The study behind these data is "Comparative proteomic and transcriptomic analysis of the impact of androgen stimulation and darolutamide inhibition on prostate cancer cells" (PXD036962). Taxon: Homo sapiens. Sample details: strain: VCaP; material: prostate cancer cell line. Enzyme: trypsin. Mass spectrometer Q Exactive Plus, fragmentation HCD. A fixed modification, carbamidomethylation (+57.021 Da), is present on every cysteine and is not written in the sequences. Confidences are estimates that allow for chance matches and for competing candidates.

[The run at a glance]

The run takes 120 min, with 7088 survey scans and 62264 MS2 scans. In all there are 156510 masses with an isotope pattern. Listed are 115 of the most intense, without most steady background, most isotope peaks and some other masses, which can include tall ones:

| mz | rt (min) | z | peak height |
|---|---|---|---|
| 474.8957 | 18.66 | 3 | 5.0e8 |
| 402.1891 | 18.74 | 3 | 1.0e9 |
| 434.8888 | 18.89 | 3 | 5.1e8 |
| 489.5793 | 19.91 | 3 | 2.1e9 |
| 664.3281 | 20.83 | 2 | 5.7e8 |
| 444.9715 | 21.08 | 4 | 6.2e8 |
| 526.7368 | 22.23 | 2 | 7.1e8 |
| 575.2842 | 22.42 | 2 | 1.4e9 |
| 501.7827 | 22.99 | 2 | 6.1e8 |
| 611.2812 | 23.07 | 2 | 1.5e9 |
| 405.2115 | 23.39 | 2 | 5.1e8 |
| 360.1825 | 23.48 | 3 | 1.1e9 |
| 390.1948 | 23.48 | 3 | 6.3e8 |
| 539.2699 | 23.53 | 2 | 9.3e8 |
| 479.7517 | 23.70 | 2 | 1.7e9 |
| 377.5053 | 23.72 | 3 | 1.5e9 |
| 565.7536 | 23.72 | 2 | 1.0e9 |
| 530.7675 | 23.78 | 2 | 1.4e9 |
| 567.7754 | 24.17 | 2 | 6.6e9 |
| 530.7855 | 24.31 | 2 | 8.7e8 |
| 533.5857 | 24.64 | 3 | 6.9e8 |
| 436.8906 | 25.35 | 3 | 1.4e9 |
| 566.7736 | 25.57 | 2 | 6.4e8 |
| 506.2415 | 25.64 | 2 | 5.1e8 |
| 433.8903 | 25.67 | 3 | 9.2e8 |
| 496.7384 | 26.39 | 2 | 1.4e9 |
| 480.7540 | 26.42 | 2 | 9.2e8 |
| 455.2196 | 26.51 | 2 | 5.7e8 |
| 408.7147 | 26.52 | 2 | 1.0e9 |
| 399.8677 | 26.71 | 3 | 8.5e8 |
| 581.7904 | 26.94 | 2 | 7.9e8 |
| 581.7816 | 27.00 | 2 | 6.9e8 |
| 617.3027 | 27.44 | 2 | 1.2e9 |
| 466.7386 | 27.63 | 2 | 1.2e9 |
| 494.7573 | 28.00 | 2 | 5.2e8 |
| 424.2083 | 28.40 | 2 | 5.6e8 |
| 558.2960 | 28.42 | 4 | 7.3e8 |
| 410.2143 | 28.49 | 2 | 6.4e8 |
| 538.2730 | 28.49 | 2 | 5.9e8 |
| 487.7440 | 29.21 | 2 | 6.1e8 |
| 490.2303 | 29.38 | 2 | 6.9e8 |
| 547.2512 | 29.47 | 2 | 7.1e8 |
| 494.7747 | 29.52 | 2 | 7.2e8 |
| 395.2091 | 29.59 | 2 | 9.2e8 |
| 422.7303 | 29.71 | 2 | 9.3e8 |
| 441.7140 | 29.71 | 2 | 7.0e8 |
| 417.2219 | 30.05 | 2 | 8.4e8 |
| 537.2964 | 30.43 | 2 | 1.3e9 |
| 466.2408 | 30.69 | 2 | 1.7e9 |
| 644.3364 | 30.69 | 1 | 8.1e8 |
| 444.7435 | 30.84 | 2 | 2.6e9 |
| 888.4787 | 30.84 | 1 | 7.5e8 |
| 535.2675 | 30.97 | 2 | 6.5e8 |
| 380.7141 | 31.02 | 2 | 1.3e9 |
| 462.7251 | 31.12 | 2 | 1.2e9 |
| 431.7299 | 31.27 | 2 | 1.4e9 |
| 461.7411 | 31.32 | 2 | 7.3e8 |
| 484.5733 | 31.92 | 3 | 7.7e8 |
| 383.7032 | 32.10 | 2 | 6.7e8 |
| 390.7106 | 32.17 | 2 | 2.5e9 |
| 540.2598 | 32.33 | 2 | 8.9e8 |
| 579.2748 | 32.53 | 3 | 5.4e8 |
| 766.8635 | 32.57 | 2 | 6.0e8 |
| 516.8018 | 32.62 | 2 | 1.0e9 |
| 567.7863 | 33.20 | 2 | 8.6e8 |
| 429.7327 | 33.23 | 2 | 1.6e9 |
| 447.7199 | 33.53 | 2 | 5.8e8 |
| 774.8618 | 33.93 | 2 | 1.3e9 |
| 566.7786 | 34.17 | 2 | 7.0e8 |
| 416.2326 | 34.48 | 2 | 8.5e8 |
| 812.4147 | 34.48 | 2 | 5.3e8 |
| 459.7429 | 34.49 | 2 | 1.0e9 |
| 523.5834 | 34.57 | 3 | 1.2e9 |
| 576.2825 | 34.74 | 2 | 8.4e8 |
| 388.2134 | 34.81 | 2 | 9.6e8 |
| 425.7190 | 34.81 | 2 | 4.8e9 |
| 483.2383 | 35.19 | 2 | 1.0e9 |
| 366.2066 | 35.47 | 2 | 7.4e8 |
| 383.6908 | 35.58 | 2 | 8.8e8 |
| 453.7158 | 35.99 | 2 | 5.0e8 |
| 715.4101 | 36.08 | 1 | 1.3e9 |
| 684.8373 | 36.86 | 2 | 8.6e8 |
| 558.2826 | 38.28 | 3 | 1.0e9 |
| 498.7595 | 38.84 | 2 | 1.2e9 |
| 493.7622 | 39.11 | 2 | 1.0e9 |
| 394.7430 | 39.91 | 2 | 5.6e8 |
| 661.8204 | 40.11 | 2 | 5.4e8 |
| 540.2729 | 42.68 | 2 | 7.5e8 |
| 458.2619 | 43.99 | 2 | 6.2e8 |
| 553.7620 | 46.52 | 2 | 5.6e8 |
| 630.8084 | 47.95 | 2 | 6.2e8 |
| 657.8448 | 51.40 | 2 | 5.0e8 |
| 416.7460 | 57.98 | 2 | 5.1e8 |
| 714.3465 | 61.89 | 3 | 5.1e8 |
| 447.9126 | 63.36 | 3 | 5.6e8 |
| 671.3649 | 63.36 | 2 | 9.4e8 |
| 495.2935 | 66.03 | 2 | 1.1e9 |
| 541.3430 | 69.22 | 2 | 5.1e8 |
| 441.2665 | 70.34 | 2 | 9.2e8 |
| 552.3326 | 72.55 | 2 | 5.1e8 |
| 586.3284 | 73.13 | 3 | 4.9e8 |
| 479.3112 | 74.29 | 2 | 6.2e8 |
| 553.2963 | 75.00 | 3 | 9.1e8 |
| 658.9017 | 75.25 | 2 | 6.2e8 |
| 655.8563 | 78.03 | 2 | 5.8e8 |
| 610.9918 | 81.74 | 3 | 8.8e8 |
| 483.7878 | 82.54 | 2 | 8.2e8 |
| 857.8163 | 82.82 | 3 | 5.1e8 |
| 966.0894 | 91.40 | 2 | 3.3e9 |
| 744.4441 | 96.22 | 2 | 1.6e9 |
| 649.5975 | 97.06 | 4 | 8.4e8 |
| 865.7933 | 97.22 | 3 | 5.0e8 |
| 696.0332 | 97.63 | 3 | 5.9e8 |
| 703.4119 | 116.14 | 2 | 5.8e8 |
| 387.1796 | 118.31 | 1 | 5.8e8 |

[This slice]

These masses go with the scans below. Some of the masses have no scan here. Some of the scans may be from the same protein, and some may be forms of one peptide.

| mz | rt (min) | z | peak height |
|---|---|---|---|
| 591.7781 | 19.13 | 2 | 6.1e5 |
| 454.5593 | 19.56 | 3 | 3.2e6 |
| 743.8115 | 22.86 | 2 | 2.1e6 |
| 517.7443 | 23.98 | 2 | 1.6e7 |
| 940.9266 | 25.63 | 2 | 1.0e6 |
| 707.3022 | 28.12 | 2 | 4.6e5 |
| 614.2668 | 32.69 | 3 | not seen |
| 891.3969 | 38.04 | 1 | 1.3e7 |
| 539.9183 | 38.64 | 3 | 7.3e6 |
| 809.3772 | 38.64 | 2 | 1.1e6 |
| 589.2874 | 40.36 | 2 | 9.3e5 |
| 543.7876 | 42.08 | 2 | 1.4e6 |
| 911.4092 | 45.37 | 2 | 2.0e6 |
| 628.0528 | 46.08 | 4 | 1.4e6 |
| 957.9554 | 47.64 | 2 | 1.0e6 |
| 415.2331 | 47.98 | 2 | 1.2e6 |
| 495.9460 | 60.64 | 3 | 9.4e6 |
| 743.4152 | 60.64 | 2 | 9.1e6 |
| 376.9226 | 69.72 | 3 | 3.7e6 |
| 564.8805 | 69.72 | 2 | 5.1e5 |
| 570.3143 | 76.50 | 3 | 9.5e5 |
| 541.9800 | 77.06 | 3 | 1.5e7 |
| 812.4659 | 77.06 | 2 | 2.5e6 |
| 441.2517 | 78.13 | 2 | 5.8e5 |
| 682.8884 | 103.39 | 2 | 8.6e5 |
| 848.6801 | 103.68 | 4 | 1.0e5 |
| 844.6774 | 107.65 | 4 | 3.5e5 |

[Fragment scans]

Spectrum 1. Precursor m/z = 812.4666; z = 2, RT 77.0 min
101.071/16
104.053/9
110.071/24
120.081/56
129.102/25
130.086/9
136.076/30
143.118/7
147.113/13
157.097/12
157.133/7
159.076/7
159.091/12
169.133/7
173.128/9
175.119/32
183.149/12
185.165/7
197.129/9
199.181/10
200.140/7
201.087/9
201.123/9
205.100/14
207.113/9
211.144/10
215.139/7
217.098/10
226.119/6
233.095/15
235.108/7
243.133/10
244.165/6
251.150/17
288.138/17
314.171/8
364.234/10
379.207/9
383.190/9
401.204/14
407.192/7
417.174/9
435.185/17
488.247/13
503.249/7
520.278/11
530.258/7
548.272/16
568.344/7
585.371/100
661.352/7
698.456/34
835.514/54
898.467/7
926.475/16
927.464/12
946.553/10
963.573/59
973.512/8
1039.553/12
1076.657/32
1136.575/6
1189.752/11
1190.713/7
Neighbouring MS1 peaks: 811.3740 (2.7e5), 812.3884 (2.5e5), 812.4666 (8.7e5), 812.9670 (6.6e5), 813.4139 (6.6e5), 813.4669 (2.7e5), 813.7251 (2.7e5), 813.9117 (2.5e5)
Peak identities: 175.119 (y1 +R); 585.371 (y5); 698.456 (y6 +I); 835.514 (y7 +H); 963.573 (y8 +Q); 1076.657 (y9 +I); 1189.752 (y10 +L); 235.108 (b2 +FS); 435.185 (b4 +AE); 548.272 (b5 +L); 661.352 (b6 +I); 926.475 (b8 +QH); 1039.553 (b9 +I); 520.278 (b9++); 568.344 (y5-NH3); 946.553 (y8-NH3); 217.098 (b2-H2O); 288.138 (b3-H2O); 417.174 (b4-H2O); 530.258 (b5-H2O); 207.113 (a2); 407.192 (a4); 159.076 (internal-SA); 173.128 (internal-LS-CO); 183.149 (internal-IP-CO); 201.087 (internal-AE); 201.123 (internal-LS); 211.144 (internal-IP); 215.139 (internal-EL-CO); 243.133 (internal-EL); 251.150 (internal-HI); 314.171 (internal-AEL); 379.207 (internal-IQH); 401.204 (internal-SAEL); 101.071 (imm(Q)); 110.071 (imm(H)); 120.081 (imm(F))
Ranked matches:
#1 FSAELIQHIPLSLR [99%]

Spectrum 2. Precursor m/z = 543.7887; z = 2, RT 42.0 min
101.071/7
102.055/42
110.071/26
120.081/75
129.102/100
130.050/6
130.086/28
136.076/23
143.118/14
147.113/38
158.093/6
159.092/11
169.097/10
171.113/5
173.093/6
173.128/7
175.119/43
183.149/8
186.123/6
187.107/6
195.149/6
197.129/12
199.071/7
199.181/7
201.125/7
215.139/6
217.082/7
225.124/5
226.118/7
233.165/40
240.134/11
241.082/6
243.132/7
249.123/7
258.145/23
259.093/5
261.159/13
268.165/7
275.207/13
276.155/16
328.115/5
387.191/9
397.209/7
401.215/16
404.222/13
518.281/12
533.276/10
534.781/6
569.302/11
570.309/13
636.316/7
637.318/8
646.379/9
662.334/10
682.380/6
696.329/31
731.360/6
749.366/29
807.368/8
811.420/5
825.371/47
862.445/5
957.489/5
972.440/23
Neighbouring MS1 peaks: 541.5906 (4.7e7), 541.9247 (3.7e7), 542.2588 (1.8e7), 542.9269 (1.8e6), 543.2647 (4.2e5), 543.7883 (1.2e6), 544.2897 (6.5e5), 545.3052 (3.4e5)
Peak identities: 147.113 (y1 +K); 276.155 (y2 +E); 518.281 (y4 +LE); 646.379 (y5 +K); 199.071 (b2 +[Gln->pyro-Glu]-QS); 682.380 (b6); 811.420 (b7 +E); 129.102 (y1-H2O); 130.086 (y1-NH3); 258.145 (y2-H2O); 387.191 (y3-H2O); 397.209 (b7-H2O++); 534.781 (precursor-H2O++); 101.071 (imm(Q)); 102.055 (imm(E))
Ranked matches:
#1 [Gln->pyro-Glu]-QSLEKLEEK [99%]

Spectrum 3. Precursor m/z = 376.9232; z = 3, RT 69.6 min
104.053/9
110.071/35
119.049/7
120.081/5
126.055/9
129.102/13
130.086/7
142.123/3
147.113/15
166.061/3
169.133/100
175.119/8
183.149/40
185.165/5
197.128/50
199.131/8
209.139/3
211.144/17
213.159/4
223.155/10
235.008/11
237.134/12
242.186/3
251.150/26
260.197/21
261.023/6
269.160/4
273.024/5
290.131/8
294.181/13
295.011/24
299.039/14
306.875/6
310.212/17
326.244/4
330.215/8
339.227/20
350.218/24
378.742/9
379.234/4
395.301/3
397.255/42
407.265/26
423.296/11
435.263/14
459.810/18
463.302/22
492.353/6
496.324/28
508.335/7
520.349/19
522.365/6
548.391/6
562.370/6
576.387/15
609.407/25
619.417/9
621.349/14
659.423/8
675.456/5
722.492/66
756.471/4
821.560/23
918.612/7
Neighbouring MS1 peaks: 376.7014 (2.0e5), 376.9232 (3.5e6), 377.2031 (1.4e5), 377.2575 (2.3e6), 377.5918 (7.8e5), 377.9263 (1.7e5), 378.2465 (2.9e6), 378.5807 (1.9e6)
Peak identities: 147.113 (y1 +K); 260.197 (y2 +L); 397.255 (y3 +H); 199.131 (y3++); 496.324 (y4 +V); 609.407 (y5 +L); 722.492 (y6 +L); 821.560 (y7 +V); 918.612 (y8 +P); 459.810 (y8++); 306.875 (y8+++); 508.335 (y9++ +P); 339.227 (y9+++); 211.144 (b2 +LP); 407.265 (b4 +PV); 520.349 (b5 +L); 129.102 (y1-H2O); 130.086 (y1-NH3); 242.186 (y2-H2O); 183.149 (a2); 492.353 (a5); 169.133 (internal-PV-CO); 185.165 (internal-VL-CO); 197.128 (internal-PV); 209.139 (internal-VH-CO); 213.159 (internal-VL); 223.155 (internal-HL-CO); 237.134 (internal-VH); 251.150 (internal-HL); 294.181 (internal-PPV); 310.212 (internal-PVL); 326.244 (internal-VLL); 350.218 (internal-LVH); 423.296 (internal-PVLL); 463.302 (internal-LLVH); 522.365 (internal-PVLLV); 619.417 (internal-PPVLLV); 659.423 (internal-PVLLVH); 110.071 (imm(H))
Ranked matches:
#1 LPPVLLVHLK [99%]

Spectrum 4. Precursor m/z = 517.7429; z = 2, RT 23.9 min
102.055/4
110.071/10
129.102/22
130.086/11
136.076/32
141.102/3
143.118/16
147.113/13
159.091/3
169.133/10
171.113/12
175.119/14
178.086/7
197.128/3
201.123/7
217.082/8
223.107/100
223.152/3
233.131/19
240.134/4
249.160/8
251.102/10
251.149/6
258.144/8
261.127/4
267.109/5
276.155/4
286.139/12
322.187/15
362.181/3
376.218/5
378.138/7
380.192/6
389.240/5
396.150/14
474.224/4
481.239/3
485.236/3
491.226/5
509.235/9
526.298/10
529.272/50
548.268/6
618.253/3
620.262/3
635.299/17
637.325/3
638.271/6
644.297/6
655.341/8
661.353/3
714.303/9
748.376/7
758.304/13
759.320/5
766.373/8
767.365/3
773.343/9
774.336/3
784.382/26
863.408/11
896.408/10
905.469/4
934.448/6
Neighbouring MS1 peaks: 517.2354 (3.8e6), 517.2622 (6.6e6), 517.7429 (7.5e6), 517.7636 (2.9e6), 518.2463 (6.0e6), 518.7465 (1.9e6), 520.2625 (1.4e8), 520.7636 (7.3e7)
Peak identities: 147.113 (y1 +K); 276.155 (y2 +E); 389.240 (y3 +L); 526.298 (y4 +H); 655.341 (y5 +E); 784.382 (y6 +E); 474.224 (y7++ +Y); 251.102 (b2 +SY); 129.102 (y1-H2O); 130.086 (y1-NH3); 258.144 (y2-H2O); 637.325 (y5-H2O); 766.373 (y6-H2O); 223.107 (a2); 251.149 (internal-HL); 267.109 (internal-EH); 362.181 (internal-EHL-H2O); 378.138 (internal-EEH-H2O); 380.192 (internal-EHL); 396.150 (internal-EEH); 509.235 (internal-EEHL); 102.055 (imm(E)); 110.071 (imm(H)); 136.076 (imm(Y))
Ranked matches:
#1 SYEEHLEK [99%]
Probably mixed in: VADISGDTQK (2+), giving 171.113 (b2); 286.139 (b3); 376.218 (y3); 548.268 (y5); 635.299 (y6); 863.408 (y8); 934.448 (y9)

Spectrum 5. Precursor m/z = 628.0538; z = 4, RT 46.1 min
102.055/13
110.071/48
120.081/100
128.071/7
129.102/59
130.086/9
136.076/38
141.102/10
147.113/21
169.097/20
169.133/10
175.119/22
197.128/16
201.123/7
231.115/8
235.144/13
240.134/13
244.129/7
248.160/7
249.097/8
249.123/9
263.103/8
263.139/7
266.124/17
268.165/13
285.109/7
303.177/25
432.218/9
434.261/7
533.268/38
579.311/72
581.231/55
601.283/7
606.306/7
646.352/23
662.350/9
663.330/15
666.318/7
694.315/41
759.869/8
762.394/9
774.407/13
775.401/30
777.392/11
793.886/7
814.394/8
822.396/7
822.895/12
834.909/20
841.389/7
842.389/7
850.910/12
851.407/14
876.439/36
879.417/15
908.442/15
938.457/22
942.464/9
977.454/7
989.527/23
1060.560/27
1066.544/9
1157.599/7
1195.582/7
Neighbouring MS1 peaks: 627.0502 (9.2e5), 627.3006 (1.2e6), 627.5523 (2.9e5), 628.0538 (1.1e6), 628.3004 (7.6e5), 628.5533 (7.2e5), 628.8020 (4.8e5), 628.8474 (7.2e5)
Peak identities: 175.119 (y1 +R); 303.177 (y2 +Q); 432.218 (y3 +E); 533.268 (y4 +T); 646.352 (y5 +I); 775.401 (y6 +E); 938.457 (y7 +Y); 1066.544 (y8 +K); 1195.582 (y9 +E); 662.350 (y10++ +K); 777.392 (y12++ +TE); 834.909 (y13++ +D); 908.442 (y14++ +F); 266.124 (b2 +HQ); 581.231 (b5 +EGE); 694.315 (b6 +I); 841.389 (b7 +F); 249.097 (b2-NH3); 666.318 (a6); 263.103 (internal-FD); 102.055 (imm(E)); 110.071 (imm(H)); 120.081 (imm(F)); 136.076 (imm(Y)); 842.389 (b7 isotope)
Ranked matches:
#1 HQEGEIFDTEKEKYEITEQR [99%]

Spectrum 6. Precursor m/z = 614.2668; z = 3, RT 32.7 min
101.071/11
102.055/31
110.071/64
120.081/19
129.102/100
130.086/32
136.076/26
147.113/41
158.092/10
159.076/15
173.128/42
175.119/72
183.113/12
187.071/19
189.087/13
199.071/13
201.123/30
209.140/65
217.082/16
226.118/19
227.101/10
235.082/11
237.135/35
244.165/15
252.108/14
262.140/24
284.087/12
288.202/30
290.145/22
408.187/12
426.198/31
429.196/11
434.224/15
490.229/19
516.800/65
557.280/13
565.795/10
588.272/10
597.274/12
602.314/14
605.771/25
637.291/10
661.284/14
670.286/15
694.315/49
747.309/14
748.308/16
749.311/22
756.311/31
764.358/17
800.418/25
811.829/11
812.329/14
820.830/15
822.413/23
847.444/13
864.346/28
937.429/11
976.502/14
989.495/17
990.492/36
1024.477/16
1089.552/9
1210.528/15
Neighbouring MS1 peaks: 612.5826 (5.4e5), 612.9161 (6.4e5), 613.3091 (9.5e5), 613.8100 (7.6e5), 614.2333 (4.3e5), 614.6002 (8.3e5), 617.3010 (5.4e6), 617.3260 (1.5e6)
Peak identities: 175.119 (y1 +R); 290.145 (y2 +D); 490.229 (y4 +AE); 637.291 (y5 +F); 694.315 (y6 +G); 822.413 (y7 +K); 937.429 (y8 +D); 1024.477 (y9 +S); 1210.528 (y11 +GE); 605.771 (y11++); 670.286 (y12++ +E); 756.311 (y14++ +GD); 820.830 (y15++ +E); 864.346 (y16++ +S); 201.123 (b2 +LS); 158.092 (y1-NH3); 661.284 (y12-H2O++); 747.309 (y14-H2O++); 811.829 (y15-H2O++); 812.329 (y15-NH3++); 183.113 (b2-H2O); 173.128 (a2); 102.055 (imm(E)); 120.081 (imm(F))
Ranked matches:
#1 LSEGDEGESDKGFAEDR [99%]

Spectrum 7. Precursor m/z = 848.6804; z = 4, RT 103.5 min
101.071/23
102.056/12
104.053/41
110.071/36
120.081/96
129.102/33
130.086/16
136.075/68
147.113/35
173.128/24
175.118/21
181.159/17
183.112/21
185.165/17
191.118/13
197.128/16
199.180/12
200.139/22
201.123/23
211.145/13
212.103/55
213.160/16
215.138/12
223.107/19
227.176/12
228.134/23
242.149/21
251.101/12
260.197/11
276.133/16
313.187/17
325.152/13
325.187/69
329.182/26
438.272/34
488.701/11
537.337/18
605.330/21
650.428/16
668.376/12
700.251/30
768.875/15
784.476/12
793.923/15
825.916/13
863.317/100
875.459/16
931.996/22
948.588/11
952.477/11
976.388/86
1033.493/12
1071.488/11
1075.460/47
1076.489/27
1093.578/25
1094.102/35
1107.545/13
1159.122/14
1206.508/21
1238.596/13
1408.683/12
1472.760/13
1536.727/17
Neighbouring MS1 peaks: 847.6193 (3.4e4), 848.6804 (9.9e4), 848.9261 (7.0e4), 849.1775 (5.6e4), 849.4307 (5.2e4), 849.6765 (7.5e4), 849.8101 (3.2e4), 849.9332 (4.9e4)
Peak identities: 147.113 (y1 +K); 260.197 (y2 +L); 605.330 (y5 +PM[Oxidation]T); 1107.545 (y9); 1238.596 (y10 +M); 1408.683 (y12 +AV); 768.875 (y14++ +GA); 1093.578 (y20++); 1159.122 (y21++ +M); 700.251 (b7); 863.317 (b8 +Y); 976.388 (b9 +I); 488.701 (b9++); 1075.460 (b10 +V); 1206.508 (b11 +M); 129.102 (y1-H2O); 130.086 (y1-NH3); 1472.760 (y14-CH4SO); 242.149 (internal-LGA); 313.187 (internal-LGAA); 325.187 (internal-PNI); 438.272 (internal-PNIL); 537.337 (internal-PNILV); 102.056 (imm(E)); 104.053 (imm(M)); 110.071 (imm(H)); 136.075 (imm(Y))
Ranked matches:
#1 SHGSESDYIVMPNILVLGAAVMMENKPM[Oxidation]TLK [85%]
#2 something else [15%]

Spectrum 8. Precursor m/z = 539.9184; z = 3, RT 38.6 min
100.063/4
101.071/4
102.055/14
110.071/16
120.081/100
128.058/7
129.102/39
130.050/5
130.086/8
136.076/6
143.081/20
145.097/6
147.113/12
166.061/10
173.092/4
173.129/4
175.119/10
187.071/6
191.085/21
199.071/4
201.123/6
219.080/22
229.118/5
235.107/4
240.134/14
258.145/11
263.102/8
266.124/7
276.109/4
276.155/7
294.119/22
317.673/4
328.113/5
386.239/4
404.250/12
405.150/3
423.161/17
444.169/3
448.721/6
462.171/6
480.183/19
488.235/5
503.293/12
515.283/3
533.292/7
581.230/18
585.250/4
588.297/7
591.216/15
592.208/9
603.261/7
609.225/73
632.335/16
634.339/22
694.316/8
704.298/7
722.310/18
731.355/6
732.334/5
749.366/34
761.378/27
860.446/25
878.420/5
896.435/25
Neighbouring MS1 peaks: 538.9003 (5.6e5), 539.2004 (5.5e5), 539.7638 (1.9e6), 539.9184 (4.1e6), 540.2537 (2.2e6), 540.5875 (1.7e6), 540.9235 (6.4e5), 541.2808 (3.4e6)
Peak identities: 147.113 (y1 +K); 276.155 (y2 +E); 404.250 (y3 +K); 533.292 (y4 +E); 634.339 (y5 +T); 317.673 (y5++); 749.366 (y6 +D); 896.435 (y7 +F); 448.721 (y7++); 166.061 (b1 +[Formyl]-H); 294.119 (b2 +Q); 423.161 (b3 +E); 480.183 (b4 +G); 609.225 (b5 +E); 722.310 (b6 +I); 129.102 (y1-H2O); 130.086 (y1-NH3); 258.145 (y2-H2O); 386.239 (y3-H2O); 515.283 (y4-H2O); 731.355 (y6-H2O); 732.334 (y6-NH3); 878.420 (y7-H2O); 276.109 (b2-H2O); 405.150 (b3-H2O); 462.171 (b4-H2O); 591.216 (b5-H2O); 704.298 (b6-H2O); 266.124 (a2); 581.230 (a5); 694.316 (a6); 187.071 (internal-EG); 235.107 (internal-FD-CO); 263.102 (internal-FD); 444.169 (internal-QEGE); 488.235 (internal-TEKE); 101.071 (imm(Q)); 102.055 (imm(E)); 110.071 (imm(H)); 120.081 (imm(F))
Ranked matches:
#1 [Formyl]-HQEGEIFDTEKEK [90%]

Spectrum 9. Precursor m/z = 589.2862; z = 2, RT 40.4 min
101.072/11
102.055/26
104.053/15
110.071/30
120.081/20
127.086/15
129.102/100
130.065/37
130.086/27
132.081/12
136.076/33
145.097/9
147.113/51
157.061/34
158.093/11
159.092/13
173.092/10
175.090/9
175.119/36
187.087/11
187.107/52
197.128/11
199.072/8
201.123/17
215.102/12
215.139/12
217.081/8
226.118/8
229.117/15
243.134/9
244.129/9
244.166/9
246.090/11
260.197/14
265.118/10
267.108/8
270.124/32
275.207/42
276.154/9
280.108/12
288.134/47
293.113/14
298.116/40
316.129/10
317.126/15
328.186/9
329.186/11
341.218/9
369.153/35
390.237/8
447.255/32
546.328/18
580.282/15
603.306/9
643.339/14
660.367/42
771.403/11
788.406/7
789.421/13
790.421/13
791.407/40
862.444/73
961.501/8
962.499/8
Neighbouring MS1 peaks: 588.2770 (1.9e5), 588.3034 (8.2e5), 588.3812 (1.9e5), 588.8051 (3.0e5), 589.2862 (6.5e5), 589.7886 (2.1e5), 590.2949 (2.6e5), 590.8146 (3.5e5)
Peak identities: 147.113 (y1 +K); 275.207 (y2 +K); 390.237 (y3 +D); 447.255 (y4 +G); 546.328 (y5 +V); 660.367 (y6 +N); 791.407 (y7 +M); 862.444 (y8 +A); 316.129 (b2 +EW); 129.102 (y1-H2O); 130.086 (y1-NH3); 643.339 (y6-NH3); 298.116 (b2-H2O); 369.153 (b3-H2O); 102.055 (a1); 288.134 (a2); 580.282 (precursor-H2O++); 244.129 (internal-DK); 246.090 (internal-MN); 317.126 (internal-AMN); 104.053 (imm(M)); 159.092 (imm(W))
Ranked matches:
#1 EWAMNVGDKK [99%]

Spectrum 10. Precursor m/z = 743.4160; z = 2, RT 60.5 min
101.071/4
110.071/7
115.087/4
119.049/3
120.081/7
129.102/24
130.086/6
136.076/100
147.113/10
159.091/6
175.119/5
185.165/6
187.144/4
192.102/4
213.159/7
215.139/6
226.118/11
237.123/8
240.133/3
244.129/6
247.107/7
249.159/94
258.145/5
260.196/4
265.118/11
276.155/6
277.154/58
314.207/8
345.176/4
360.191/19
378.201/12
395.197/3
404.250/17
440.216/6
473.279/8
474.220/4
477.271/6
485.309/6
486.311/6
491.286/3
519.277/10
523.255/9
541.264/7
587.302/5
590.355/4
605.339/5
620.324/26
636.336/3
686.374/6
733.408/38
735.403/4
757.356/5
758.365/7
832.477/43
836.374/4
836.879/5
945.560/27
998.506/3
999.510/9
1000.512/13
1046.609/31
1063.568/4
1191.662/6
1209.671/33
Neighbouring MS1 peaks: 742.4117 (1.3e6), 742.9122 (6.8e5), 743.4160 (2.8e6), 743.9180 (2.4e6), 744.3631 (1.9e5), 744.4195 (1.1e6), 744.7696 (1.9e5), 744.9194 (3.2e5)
Peak identities: 147.113 (y1 +K); 276.155 (y2 +E); 404.250 (y3 +K); 519.277 (y4 +D); 620.324 (y5 +T); 733.408 (y6 +I); 832.477 (y7 +V); 945.560 (y8 +L); 473.279 (y8++); 1046.609 (y9 +T); 1209.671 (y10 +Y); 605.339 (y10++); 277.154 (b2 +YL); 440.216 (b3 +Y); 541.264 (b4 +T); 129.102 (y1-H2O); 130.086 (y1-NH3); 258.145 (y2-H2O); 1191.662 (y10-H2O); 523.255 (b4-H2O); 636.336 (b5-H2O); 735.403 (b6-H2O); 249.159 (a2); 185.165 (internal-LV-CO); 187.144 (internal-TL-CO); 213.159 (internal-LV); 215.139 (internal-TL); 237.123 (internal-YT-CO); 244.129 (internal-DK); 247.107 (internal-YT-H2O); 265.118 (internal-YT); 314.207 (internal-TLV); 345.176 (internal-TDK); 360.191 (internal-LYT-H2O); 378.201 (internal-LYT); 474.220 (internal-TDKE); 477.271 (internal-YTLV); 491.286 (internal-LYTL); 136.076 (imm(Y))
Ranked matches:
#1 YLYTLVITDKEK [99%]

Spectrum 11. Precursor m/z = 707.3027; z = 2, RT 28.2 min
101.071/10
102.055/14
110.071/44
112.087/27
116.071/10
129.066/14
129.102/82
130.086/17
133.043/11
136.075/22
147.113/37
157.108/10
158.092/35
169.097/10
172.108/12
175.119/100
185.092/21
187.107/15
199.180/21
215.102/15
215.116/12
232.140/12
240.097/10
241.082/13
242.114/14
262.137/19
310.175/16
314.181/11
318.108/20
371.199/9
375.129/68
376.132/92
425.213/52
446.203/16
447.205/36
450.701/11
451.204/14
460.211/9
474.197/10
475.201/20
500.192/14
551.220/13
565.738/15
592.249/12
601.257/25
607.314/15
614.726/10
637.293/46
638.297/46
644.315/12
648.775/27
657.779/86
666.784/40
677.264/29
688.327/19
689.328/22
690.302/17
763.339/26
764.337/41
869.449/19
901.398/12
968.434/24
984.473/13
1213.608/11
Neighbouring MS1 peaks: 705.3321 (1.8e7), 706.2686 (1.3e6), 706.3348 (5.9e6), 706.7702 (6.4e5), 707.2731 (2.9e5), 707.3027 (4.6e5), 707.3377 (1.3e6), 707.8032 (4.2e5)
Peak identities: 147.113 (y1 +K); 310.175 (y2 +Y); 968.434 (y8); 215.102 (b2 +VD); 129.102 (y1-H2O); 130.086 (y1-NH3); 187.107 (a2); 101.071 (imm(Q)); 133.043 (imm(C(cam))); 136.075 (imm(Y))
Ranked matches:
#1 VDACSDQDNVYK [90%]

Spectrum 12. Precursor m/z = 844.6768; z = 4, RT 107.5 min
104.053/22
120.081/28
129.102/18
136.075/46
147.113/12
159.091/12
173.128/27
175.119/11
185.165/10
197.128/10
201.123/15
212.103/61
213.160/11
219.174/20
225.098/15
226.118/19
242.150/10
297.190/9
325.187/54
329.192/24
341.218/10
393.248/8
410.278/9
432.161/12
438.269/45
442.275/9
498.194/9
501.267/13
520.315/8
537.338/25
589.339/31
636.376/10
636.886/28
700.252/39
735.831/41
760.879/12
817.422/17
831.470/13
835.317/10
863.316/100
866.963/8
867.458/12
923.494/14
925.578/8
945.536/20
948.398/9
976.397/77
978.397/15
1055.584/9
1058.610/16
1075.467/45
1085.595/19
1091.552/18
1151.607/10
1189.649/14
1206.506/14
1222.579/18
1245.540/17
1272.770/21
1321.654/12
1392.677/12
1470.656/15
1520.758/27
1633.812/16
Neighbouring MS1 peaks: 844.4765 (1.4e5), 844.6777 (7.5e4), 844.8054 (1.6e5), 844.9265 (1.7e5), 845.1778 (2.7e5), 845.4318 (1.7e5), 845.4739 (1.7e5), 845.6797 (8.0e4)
Compared with scan 7, this peptide measures about 16.01 Da lighter. Shared peaks include scan 7's b7, b8, b9, b10, b11 and y1. Moved by the same mass, divided by the ion's charge: that scan's y9 to 1091.552, y10 to 1222.579, y12 to 1392.677, y14++ to 760.879, y20++ to 1085.595.
Peak identities: 147.113 (y1 +K); 589.339 (y5); 831.470 (y7 +NK); 1091.552 (y9 +ME); 1222.579 (y10 +M); 1321.654 (y11 +V); 1392.677 (y12 +A); 1520.758 (y14 +GA); 760.879 (y14++); 817.422 (y15++ +L); 866.963 (y16++ +V); 923.494 (y17++ +L); 1085.595 (y20++ +PNI); 225.098 (b2 +SH); 498.194 (b5 +GSE); 700.252 (b7 +SD); 863.316 (b8 +Y); 432.161 (b8++); 976.397 (b9 +I); 1075.467 (b10 +V); 1206.506 (b11 +M); 129.102 (y1-H2O); 835.317 (a8); 948.398 (a9); 185.165 (internal-IV-CO); 212.103 (internal-PN); 213.160 (internal-IV); 242.150 (internal-LGA); 325.187 (internal-PNI); 341.218 (internal-NIL); 438.269 (internal-PNIL); 537.338 (internal-PNILV); 104.053 (imm(M)); 136.075 (imm(Y)); 867.458 (y16++ isotope)
Ranked matches:
#1 SHGSESDYIVMPNILVLGAAVMMENKPMTLK [99%]

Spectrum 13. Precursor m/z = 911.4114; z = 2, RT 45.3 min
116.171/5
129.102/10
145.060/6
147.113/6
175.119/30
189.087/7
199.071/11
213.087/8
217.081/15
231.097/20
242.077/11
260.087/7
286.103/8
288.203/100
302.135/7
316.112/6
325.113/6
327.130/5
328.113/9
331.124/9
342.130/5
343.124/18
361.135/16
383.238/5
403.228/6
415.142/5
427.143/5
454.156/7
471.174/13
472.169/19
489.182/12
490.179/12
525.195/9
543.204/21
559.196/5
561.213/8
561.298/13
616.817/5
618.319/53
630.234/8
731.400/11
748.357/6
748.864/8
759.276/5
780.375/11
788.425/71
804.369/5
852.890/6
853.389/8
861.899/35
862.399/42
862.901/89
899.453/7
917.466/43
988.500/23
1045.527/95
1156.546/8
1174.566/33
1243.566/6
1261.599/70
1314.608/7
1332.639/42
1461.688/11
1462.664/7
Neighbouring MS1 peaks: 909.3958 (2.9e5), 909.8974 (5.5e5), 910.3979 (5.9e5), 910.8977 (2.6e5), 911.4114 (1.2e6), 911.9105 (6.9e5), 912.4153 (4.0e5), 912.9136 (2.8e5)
Peak identities: 175.119 (y1 +R); 288.203 (y2 +L); 403.228 (y3 +D); 561.298 (y5 +GT); 618.319 (y6 +G); 731.400 (y7 +L); 788.425 (y8 +G); 917.466 (y9 +E); 988.500 (y10 +A); 1045.527 (y11 +G); 1174.566 (y12 +E); 1261.599 (y13 +S); 1332.639 (y14 +A); 1461.688 (y15 +E); 145.060 (b2 +GS); 260.087 (b3 +D); 361.135 (b4 +T); 490.179 (b5 +E); 561.213 (b6 +A); 899.453 (y9-H2O); 242.077 (b3-H2O); 343.124 (b4-H2O); 472.169 (b5-H2O); 543.204 (b6-H2O); 630.234 (b7-H2O); 759.276 (b8-H2O); 189.087 (internal-DT-CO); 199.071 (internal-DT-H2O); 213.087 (internal-TE-H2O); 217.081 (internal-DT); 231.097 (internal-TE); 302.135 (internal-TEA); 331.124 (internal-GGTD)
Ranked matches:
#1 GSDTEASEGAEGLGGTDLR [99%]

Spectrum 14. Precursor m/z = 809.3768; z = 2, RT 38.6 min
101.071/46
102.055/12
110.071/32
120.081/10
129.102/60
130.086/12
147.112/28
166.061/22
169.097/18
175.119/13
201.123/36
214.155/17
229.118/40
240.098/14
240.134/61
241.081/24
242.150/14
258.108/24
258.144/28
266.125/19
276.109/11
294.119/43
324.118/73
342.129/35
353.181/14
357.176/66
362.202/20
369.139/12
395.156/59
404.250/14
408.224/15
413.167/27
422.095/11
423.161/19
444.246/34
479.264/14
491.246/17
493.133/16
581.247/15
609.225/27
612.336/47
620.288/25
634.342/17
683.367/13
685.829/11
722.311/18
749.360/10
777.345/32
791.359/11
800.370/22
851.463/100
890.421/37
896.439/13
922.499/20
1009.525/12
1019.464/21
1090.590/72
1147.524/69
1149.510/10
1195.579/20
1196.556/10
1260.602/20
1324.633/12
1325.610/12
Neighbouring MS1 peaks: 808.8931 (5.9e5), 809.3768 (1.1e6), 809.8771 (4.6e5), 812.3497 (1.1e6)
The same neutral mass as scan 8, in a different charge state and at about the same time. The peaks in common include that scan's b3, b5, b6, y1, y3, y5, y6 and y7.
Peak identities: 147.112 (y1 +K); 404.250 (y3 +KE); 634.342 (y5 +TE); 749.360 (y6 +D); 896.439 (y7 +F); 1009.525 (y8 +I); 1195.579 (y10 +GE); 1324.633 (y11 +E); 166.061 (b1 +[Formyl]-H); 294.119 (b2 +Q); 423.161 (b3 +E); 609.225 (b5 +GE); 722.311 (b6 +I); 129.102 (y1-H2O); 130.086 (y1-NH3); 258.144 (y2-H2O); 276.109 (b2-H2O); 266.125 (a2); 800.370 (precursor-H2O++); 101.071 (imm(Q)); 102.055 (imm(E)); 110.071 (imm(H)); 120.081 (imm(F))
Ranked matches:
#1 [Formyl]-HQEGEIFDTEKEK [90%]

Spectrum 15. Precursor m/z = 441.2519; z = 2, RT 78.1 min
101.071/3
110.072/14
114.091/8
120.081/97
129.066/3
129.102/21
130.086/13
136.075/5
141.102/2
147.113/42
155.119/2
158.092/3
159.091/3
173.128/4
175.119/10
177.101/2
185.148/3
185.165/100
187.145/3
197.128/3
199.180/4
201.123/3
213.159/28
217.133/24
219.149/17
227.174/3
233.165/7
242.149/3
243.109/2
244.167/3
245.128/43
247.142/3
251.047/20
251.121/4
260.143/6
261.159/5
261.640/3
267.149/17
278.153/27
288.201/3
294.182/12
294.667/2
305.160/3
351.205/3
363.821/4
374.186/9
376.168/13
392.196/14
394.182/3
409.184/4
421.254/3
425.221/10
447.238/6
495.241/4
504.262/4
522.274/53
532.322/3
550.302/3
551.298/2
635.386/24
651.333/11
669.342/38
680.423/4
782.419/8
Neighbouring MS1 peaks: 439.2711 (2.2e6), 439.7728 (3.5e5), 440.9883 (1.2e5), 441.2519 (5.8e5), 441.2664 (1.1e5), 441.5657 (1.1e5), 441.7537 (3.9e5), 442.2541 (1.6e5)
Peak identities: 147.113 (y1 +K); 278.153 (y2 +M); 425.221 (y3 +F); 522.274 (y4 +P); 261.640 (y4++); 669.342 (y5 +F); 782.419 (y6 +I); 213.159 (b2 +VI); 129.102 (y1-H2O); 130.086 (y1-NH3); 260.143 (y2-H2O); 504.262 (y4-H2O); 185.165 (a2); 217.133 (internal-FP-CO); 233.165 (internal-IF-CO); 245.128 (internal-FP); 261.159 (internal-IF); 376.168 (internal-PFM); 392.196 (internal-FPF); 120.081 (imm(F))
Ranked matches:
#1 VIFPFMK [99%]

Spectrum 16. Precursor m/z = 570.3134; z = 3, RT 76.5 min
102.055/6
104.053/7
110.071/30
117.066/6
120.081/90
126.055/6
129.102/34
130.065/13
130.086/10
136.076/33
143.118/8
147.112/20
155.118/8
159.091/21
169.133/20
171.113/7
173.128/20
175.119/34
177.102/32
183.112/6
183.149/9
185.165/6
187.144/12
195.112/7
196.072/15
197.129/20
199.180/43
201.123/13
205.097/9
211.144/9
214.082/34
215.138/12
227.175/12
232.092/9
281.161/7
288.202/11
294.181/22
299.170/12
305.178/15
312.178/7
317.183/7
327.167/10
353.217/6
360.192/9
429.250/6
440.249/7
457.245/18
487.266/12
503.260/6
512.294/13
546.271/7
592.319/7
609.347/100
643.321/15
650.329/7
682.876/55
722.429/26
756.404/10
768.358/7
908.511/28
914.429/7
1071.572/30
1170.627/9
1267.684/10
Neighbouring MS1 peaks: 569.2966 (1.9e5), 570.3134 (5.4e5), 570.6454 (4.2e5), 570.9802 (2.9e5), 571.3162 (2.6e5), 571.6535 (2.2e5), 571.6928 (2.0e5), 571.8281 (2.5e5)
Peak identities: 175.119 (y1 +R); 312.178 (y2 +H); 512.294 (y4 +SI); 609.347 (y5 +P); 305.178 (y5++); 722.429 (y6 +L); 908.511 (y7 +W); 1071.572 (y8 +Y); 1170.627 (y9 +V); 1267.684 (y10 +P); 682.876 (y11++ +P); 232.092 (b3 +GSS); 592.319 (y5-NH3); 214.082 (b3-H2O); 327.167 (b4-H2O); 117.066 (a2); 169.133 (internal-PV-CO); 173.128 (internal-SL-CO); 183.112 (internal-SL-H2O); 183.149 (internal-LP-CO); 195.112 (internal-PP); 197.129 (internal-PV); 201.123 (internal-SL); 211.144 (internal-LP); 294.181 (internal-PPV); 360.192 (internal-PVY); 457.245 (internal-PPVY); 546.271 (internal-PVYW); 643.321 (internal-PPVYW); 756.404 (internal-PPVYWL); 110.071 (imm(H)); 136.076 (imm(Y)); 159.091 (imm(W))
Ranked matches:
#1 GSSLPPVYWLPSIHR [99%]

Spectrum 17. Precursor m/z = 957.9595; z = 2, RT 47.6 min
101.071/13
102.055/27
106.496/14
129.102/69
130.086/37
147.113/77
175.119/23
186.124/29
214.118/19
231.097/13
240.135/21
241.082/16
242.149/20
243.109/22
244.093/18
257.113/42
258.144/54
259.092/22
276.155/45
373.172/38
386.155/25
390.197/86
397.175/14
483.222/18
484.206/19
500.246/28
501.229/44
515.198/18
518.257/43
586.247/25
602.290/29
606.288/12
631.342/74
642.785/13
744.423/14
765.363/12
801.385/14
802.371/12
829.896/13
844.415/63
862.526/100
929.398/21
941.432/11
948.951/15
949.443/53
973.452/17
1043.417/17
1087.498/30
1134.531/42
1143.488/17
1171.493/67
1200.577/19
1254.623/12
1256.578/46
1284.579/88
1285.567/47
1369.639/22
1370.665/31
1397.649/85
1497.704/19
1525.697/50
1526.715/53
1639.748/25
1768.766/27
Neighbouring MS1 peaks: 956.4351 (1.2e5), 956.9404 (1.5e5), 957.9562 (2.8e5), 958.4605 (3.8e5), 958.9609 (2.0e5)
Peak identities: 147.113 (y1 +K); 276.155 (y2 +E); 390.197 (y3 +N); 518.257 (y4 +Q); 631.342 (y5 +L); 744.423 (y6 +I); 829.896 (y13++); 257.113 (b2 +[Formyl]-VE); 386.155 (b3 +E); 515.198 (b4 +E); 1043.417 (b8); 1171.493 (b9 +Q); 586.247 (b9++); 1284.579 (b10 +I); 642.785 (b10++); 1397.649 (b11 +L); 1525.697 (b12 +Q); 1639.748 (b13 +N); 129.102 (y1-H2O); 130.086 (y1-NH3); 258.144 (y2-H2O); 373.172 (y3-NH3); 500.246 (y4-H2O); 501.229 (y4-NH3); 1254.623 (y10-NH3); 1143.488 (a9); 1256.578 (a10); 948.951 (precursor-H2O++); 949.443 (precursor-NH3++); 231.097 (internal-EE-CO); 241.082 (internal-EE-H2O); 242.149 (internal-QI); 243.109 (internal-NQ); 244.093 (internal-NE); 259.092 (internal-EE); 101.071 (imm(Q)); 102.055 (imm(E))
Ranked matches:
#1 [Formyl]-VEEEEERNQILQNEK [85%]
#2 something else [15%]

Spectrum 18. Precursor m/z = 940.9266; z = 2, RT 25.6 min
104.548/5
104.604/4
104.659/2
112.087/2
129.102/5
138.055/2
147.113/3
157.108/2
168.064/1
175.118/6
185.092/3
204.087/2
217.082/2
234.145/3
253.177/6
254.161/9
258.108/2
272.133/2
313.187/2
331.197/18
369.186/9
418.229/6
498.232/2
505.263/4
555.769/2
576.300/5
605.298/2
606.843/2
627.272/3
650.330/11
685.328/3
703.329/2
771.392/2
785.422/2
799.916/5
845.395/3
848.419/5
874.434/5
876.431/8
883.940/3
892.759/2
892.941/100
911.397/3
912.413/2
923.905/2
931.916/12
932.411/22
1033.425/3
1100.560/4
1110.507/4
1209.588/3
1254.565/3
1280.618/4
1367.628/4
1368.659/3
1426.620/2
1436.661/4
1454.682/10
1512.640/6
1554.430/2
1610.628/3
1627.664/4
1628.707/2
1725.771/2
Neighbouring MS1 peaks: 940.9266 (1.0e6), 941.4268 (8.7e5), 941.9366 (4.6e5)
Peak identities: 175.118 (y1 +R); 848.419 (y8); 1254.565 (y11 +YNE); 1512.640 (y13 +EE); 1627.664 (y14 +D); 254.161 (b2 +RP); 369.186 (b3 +D); 498.232 (b4 +E); 627.272 (b5 +E); 1033.425 (b8 +YNE); 157.108 (y1-H2O); 272.133 (y2-NH3); 1610.628 (y14-NH3); 931.916 (precursor-H2O++); 932.411 (precursor-NH3++); 112.087 (imm(R-NH3))
Ranked matches:
#1 RPDEEYNEGTSSVQNR [90%]

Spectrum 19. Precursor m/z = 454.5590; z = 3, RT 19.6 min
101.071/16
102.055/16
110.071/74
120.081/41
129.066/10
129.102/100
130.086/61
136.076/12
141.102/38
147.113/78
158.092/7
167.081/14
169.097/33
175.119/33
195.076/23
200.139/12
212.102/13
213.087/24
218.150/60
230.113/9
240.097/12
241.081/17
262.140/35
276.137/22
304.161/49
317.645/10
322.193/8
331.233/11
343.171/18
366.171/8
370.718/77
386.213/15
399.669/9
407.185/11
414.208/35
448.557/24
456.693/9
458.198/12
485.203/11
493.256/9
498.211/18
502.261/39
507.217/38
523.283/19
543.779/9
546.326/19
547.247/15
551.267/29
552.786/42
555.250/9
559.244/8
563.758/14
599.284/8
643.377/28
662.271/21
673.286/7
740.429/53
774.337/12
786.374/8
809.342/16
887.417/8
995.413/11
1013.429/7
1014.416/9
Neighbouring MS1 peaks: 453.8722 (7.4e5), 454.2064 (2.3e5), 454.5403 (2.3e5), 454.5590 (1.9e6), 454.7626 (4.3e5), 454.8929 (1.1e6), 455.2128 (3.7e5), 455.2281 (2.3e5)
Peak identities: 147.113 (y1 +K); 218.150 (y2 +A); 331.233 (y3 +L); 546.326 (y6 +GGT); 502.261 (y10++); 552.786 (y11++ +T); 129.102 (y1-H2O); 130.086 (y1-NH3); 200.139 (y2-H2O); 493.256 (y10-H2O++); 543.779 (y11-H2O++); 240.097 (b2-H2O); 241.081 (b2-NH3); 555.250 (b5-NH3); 399.669 (b7-H2O++); 456.693 (b9-H2O++); 1013.429 (b10-H2O); 1014.416 (b10-NH3); 507.217 (b10-H2O++); 563.758 (b11-H2O++); 101.071 (a1); 230.113 (a2); 448.557 (precursor-H2O+++); 343.171 (internal-GRE); 458.198 (internal-GRED); 102.055 (imm(E))
Ranked matches:
#1 QETGREDGGTLAK [99%]

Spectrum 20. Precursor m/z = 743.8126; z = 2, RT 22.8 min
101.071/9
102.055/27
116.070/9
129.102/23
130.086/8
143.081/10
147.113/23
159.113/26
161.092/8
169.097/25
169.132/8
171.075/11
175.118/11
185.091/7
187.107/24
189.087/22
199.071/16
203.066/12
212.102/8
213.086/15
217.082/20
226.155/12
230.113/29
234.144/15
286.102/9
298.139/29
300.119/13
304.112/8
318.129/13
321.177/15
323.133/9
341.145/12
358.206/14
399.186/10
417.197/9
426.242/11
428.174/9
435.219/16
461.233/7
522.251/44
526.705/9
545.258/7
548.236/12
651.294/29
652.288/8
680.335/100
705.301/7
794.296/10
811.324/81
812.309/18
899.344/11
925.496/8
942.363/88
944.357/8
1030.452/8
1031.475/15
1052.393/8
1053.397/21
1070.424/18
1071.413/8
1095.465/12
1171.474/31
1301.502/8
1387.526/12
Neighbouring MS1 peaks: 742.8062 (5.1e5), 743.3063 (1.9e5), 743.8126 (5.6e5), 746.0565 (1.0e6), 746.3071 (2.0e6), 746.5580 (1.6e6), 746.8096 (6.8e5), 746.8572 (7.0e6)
Peak identities: 147.113 (y1 +K); 234.144 (y2 +S); 321.177 (y3 +S); 435.219 (y4 +N); 522.251 (y5 +S); 651.294 (y6 +E); 811.324 (y7 +C); 942.363 (y8 +M); 1070.424 (y9 +Q); 1171.474 (y10 +T); 187.107 (b2 +VS); 417.197 (b4 +ET); 545.258 (b5 +Q); 1052.393 (b9); 129.102 (y1-H2O); 130.086 (y1-NH3); 794.296 (y7-NH3); 1053.397 (y9-NH3); 526.705 (y9-H2O++); 169.097 (b2-H2O); 298.139 (b3-H2O); 399.186 (b4-H2O); 159.113 (a2); 189.087 (internal-SE-CO); 199.071 (internal-SE-H2O); 212.102 (internal-TQ-H2O); 217.082 (internal-SE); 230.113 (internal-TQ); 300.119 (internal-SET-H2O); 318.129 (internal-SET); 101.071 (imm(Q)); 102.055 (imm(E))
Ranked matches:
#1 VSETQMCESNSSK [99%]

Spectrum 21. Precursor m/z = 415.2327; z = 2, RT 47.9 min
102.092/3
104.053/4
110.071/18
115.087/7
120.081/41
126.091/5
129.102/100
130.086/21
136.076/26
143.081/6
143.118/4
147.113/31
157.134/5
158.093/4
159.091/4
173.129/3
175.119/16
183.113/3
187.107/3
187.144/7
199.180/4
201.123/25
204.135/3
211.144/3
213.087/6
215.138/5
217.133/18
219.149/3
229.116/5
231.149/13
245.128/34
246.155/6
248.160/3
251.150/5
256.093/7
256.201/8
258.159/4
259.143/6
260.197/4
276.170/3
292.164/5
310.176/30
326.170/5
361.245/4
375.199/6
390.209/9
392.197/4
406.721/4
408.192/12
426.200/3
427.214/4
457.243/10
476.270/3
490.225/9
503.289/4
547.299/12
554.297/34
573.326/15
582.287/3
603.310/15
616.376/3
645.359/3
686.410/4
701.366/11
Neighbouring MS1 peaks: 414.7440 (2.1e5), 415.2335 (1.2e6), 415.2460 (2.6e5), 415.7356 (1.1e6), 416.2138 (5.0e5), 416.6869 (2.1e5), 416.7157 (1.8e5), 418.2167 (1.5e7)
Peak identities: 147.113 (y1 +K); 547.299 (y5); 701.366 (y7 +GP); 129.102 (y1-H2O); 130.086 (y1-NH3); 183.113 (b4-NH3++); 406.721 (precursor-NH3++); 104.053 (imm(M))
Ranked matches:
#1 KGPVGM[Oxidation]PK [60%]
#2 DPLLSQR with an M+1 precursor [10%]
#3 something else [30%]

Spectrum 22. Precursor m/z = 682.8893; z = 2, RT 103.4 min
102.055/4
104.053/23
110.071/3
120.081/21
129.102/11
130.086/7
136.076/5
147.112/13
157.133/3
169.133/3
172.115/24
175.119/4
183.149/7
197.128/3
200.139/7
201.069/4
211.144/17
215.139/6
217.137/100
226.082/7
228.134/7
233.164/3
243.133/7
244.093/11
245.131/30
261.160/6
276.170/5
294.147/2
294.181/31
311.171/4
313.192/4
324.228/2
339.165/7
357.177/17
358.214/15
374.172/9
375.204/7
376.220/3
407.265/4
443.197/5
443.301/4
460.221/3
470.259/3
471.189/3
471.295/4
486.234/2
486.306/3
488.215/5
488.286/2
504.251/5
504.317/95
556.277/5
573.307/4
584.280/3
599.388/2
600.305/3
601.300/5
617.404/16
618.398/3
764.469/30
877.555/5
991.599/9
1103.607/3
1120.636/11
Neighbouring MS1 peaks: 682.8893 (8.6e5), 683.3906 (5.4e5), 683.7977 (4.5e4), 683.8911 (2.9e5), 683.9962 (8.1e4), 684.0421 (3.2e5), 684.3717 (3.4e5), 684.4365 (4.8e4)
Peak identities: 147.112 (y1 +K); 294.181 (y2 +F); 407.265 (y3 +L); 504.317 (y4 +P); 617.404 (y5 +L); 764.469 (y6 +F); 877.555 (y7 +I); 991.599 (y8 +N); 1120.636 (y9 +E); 245.131 (b2 +ML); 374.172 (b3 +E); 488.215 (b4 +N); 601.300 (b5 +I); 129.102 (y1-H2O); 130.086 (y1-NH3); 276.170 (y2-H2O); 486.306 (y4-H2O); 1103.607 (y9-NH3); 471.189 (b4-NH3); 217.137 (a2); 460.221 (a4); 573.307 (a5); 183.149 (internal-LP-CO); 200.139 (internal-NI-CO); 211.144 (internal-LP); 215.139 (internal-LE-CO); 226.082 (internal-EN-H2O); 228.134 (internal-NI); 233.164 (internal-IF-CO); 243.133 (internal-LE); 244.093 (internal-EN); 261.160 (internal-IF); 324.228 (internal-LPL); 339.165 (internal-LEN-H2O); 357.177 (internal-LEN); 358.214 (internal-FLP); 375.204 (internal-NIF); 470.259 (internal-LENI); 471.295 (internal-IFLP); 488.286 (internal-NIFL); 102.055 (imm(E)); 104.053 (imm(M)); 120.081 (imm(F))
Ranked matches:
#1 MLENIFLPLFK [99%]

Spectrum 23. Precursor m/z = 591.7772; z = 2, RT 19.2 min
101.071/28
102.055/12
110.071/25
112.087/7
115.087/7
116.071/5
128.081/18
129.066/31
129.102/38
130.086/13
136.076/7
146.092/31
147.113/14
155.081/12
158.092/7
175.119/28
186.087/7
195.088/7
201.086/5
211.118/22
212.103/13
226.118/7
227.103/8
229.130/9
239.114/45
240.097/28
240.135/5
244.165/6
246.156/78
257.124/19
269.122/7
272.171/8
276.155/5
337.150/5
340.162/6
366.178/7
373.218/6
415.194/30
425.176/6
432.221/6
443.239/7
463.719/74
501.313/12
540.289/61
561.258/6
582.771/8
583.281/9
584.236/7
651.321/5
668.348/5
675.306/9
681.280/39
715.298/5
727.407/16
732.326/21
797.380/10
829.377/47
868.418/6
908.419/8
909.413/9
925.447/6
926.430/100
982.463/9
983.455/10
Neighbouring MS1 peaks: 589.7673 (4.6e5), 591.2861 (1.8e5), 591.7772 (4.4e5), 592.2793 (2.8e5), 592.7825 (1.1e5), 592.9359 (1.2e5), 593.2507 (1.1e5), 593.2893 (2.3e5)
Peak identities: 175.119 (y1 +R); 246.156 (y2 +A); 432.221 (y4 +AD); 561.258 (y5 +E); 675.306 (y6 +N); 732.326 (y7 +G); 829.377 (y8 +P); 415.194 (y8++); 926.430 (y9 +P); 463.719 (y9++); 257.124 (b2 +QQ); 158.092 (y1-NH3); 715.298 (y7-NH3); 908.419 (y9-H2O); 909.413 (y9-NH3); 239.114 (b2-H2O); 240.097 (b2-NH3); 337.150 (b3-NH3); 101.071 (a1); 229.130 (a2); 582.771 (precursor-H2O++); 155.081 (internal-PG); 201.086 (internal-EA); 226.118 (internal-QP); 269.122 (internal-PGN); 366.178 (internal-PPGN); 102.055 (imm(E)); 112.087 (imm(R-NH3))
Ranked matches:
#1 QQPPGNEADAR [99%]
Probably mixed in: GAAGGAEQPGPGGR (2+), giving 129.066 (b2); 443.239 (y5); 540.289 (y6); 668.348 (y7); 925.447 (y10); 982.463 (y11)

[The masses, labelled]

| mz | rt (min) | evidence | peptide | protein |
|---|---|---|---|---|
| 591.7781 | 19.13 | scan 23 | QQPPGNEADAR | PIGO |
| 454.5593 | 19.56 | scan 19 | QETGREDGGTLAK | USP8 |
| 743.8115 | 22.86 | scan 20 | VSETQMCESNSSK | GPATCH8 |
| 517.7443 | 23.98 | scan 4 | SYEEHLEK | MRPS15 |
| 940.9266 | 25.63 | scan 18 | RPDEEYNEGTSSVQNR | ZNF654 |
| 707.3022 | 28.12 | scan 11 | VDACSDQDNVYK | ZNF654 |
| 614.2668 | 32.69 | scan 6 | LSEGDEGESDKGFAEDR | FNIP2 |
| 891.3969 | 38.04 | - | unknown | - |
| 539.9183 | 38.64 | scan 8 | [Formyl]-HQEGEIFDTEKEK | RPL6 |
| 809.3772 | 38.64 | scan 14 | [Formyl]-HQEGEIFDTEKEK | RPL6 |
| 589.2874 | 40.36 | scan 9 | EWAMNVGDKK | COMT |
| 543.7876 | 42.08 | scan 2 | [Gln->pyro-Glu]-QSLEKLEEK | CENPF |
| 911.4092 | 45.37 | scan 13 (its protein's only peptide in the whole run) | GSDTEASEGAEGLGGTDLR | VWA5B2 (rests on one peptide) |
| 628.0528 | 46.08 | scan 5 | HQEGEIFDTEKEKYEITEQR | RPL6 |
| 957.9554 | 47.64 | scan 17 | [Formyl]-VEEEEERNQILQNEK | MYH10 |
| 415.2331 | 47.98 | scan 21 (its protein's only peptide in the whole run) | KGPVGM[Oxidation]PK (uncertain) | WFIKKN2, if the peptide is right (rests on one peptide) |
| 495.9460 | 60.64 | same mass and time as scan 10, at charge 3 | YLYTLVITDKEK | RPL38 |
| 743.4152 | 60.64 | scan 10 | YLYTLVITDKEK | RPL38 |
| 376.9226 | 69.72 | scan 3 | LPPVLLVHLK | USP8 |
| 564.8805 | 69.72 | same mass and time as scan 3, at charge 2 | LPPVLLVHLK | USP8 |
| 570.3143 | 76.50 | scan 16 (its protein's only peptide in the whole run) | GSSLPPVYWLPSIHR | DENND11 (rests on one peptide) |
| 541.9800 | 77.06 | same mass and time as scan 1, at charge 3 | FSAELIQHIPLSLR | SUPV3L1 |
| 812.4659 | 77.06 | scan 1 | FSAELIQHIPLSLR | SUPV3L1 |
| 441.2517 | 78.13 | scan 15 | VIFPFMK | ZNF654 |
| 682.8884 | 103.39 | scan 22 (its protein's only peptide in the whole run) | MLENIFLPLFK | AMPD3 (rests on one peptide) |
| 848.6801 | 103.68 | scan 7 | SHGSESDYIVMPNILVLGAAVMMENKPM[Oxidation]TLK | SCARB1 |
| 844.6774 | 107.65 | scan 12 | SHGSESDYIVMPNILVLGAAVMMENKPMTLK | SCARB1 |

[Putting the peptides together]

- Scans 3 and 19: 2 peptides of Ubiquitin carboxyl-terminal hydrolase 8 (USP8, P40818). These scans cover residues 139-151 and 1003-1012 of its 1118 residues.
- Scans 5, 8 and 14: 2 peptides of Large ribosomal subunit protein eL6 (RPL6, Q02878). These scans cover residues 227-246 of its 288 residues.
- Scans 11, 15 and 18: 3 peptides of Zinc finger protein 654 (ZNF654, Q8IZM8). These scans cover residues 334-340, 417-432 and 1074-1085 of its 1128 residues.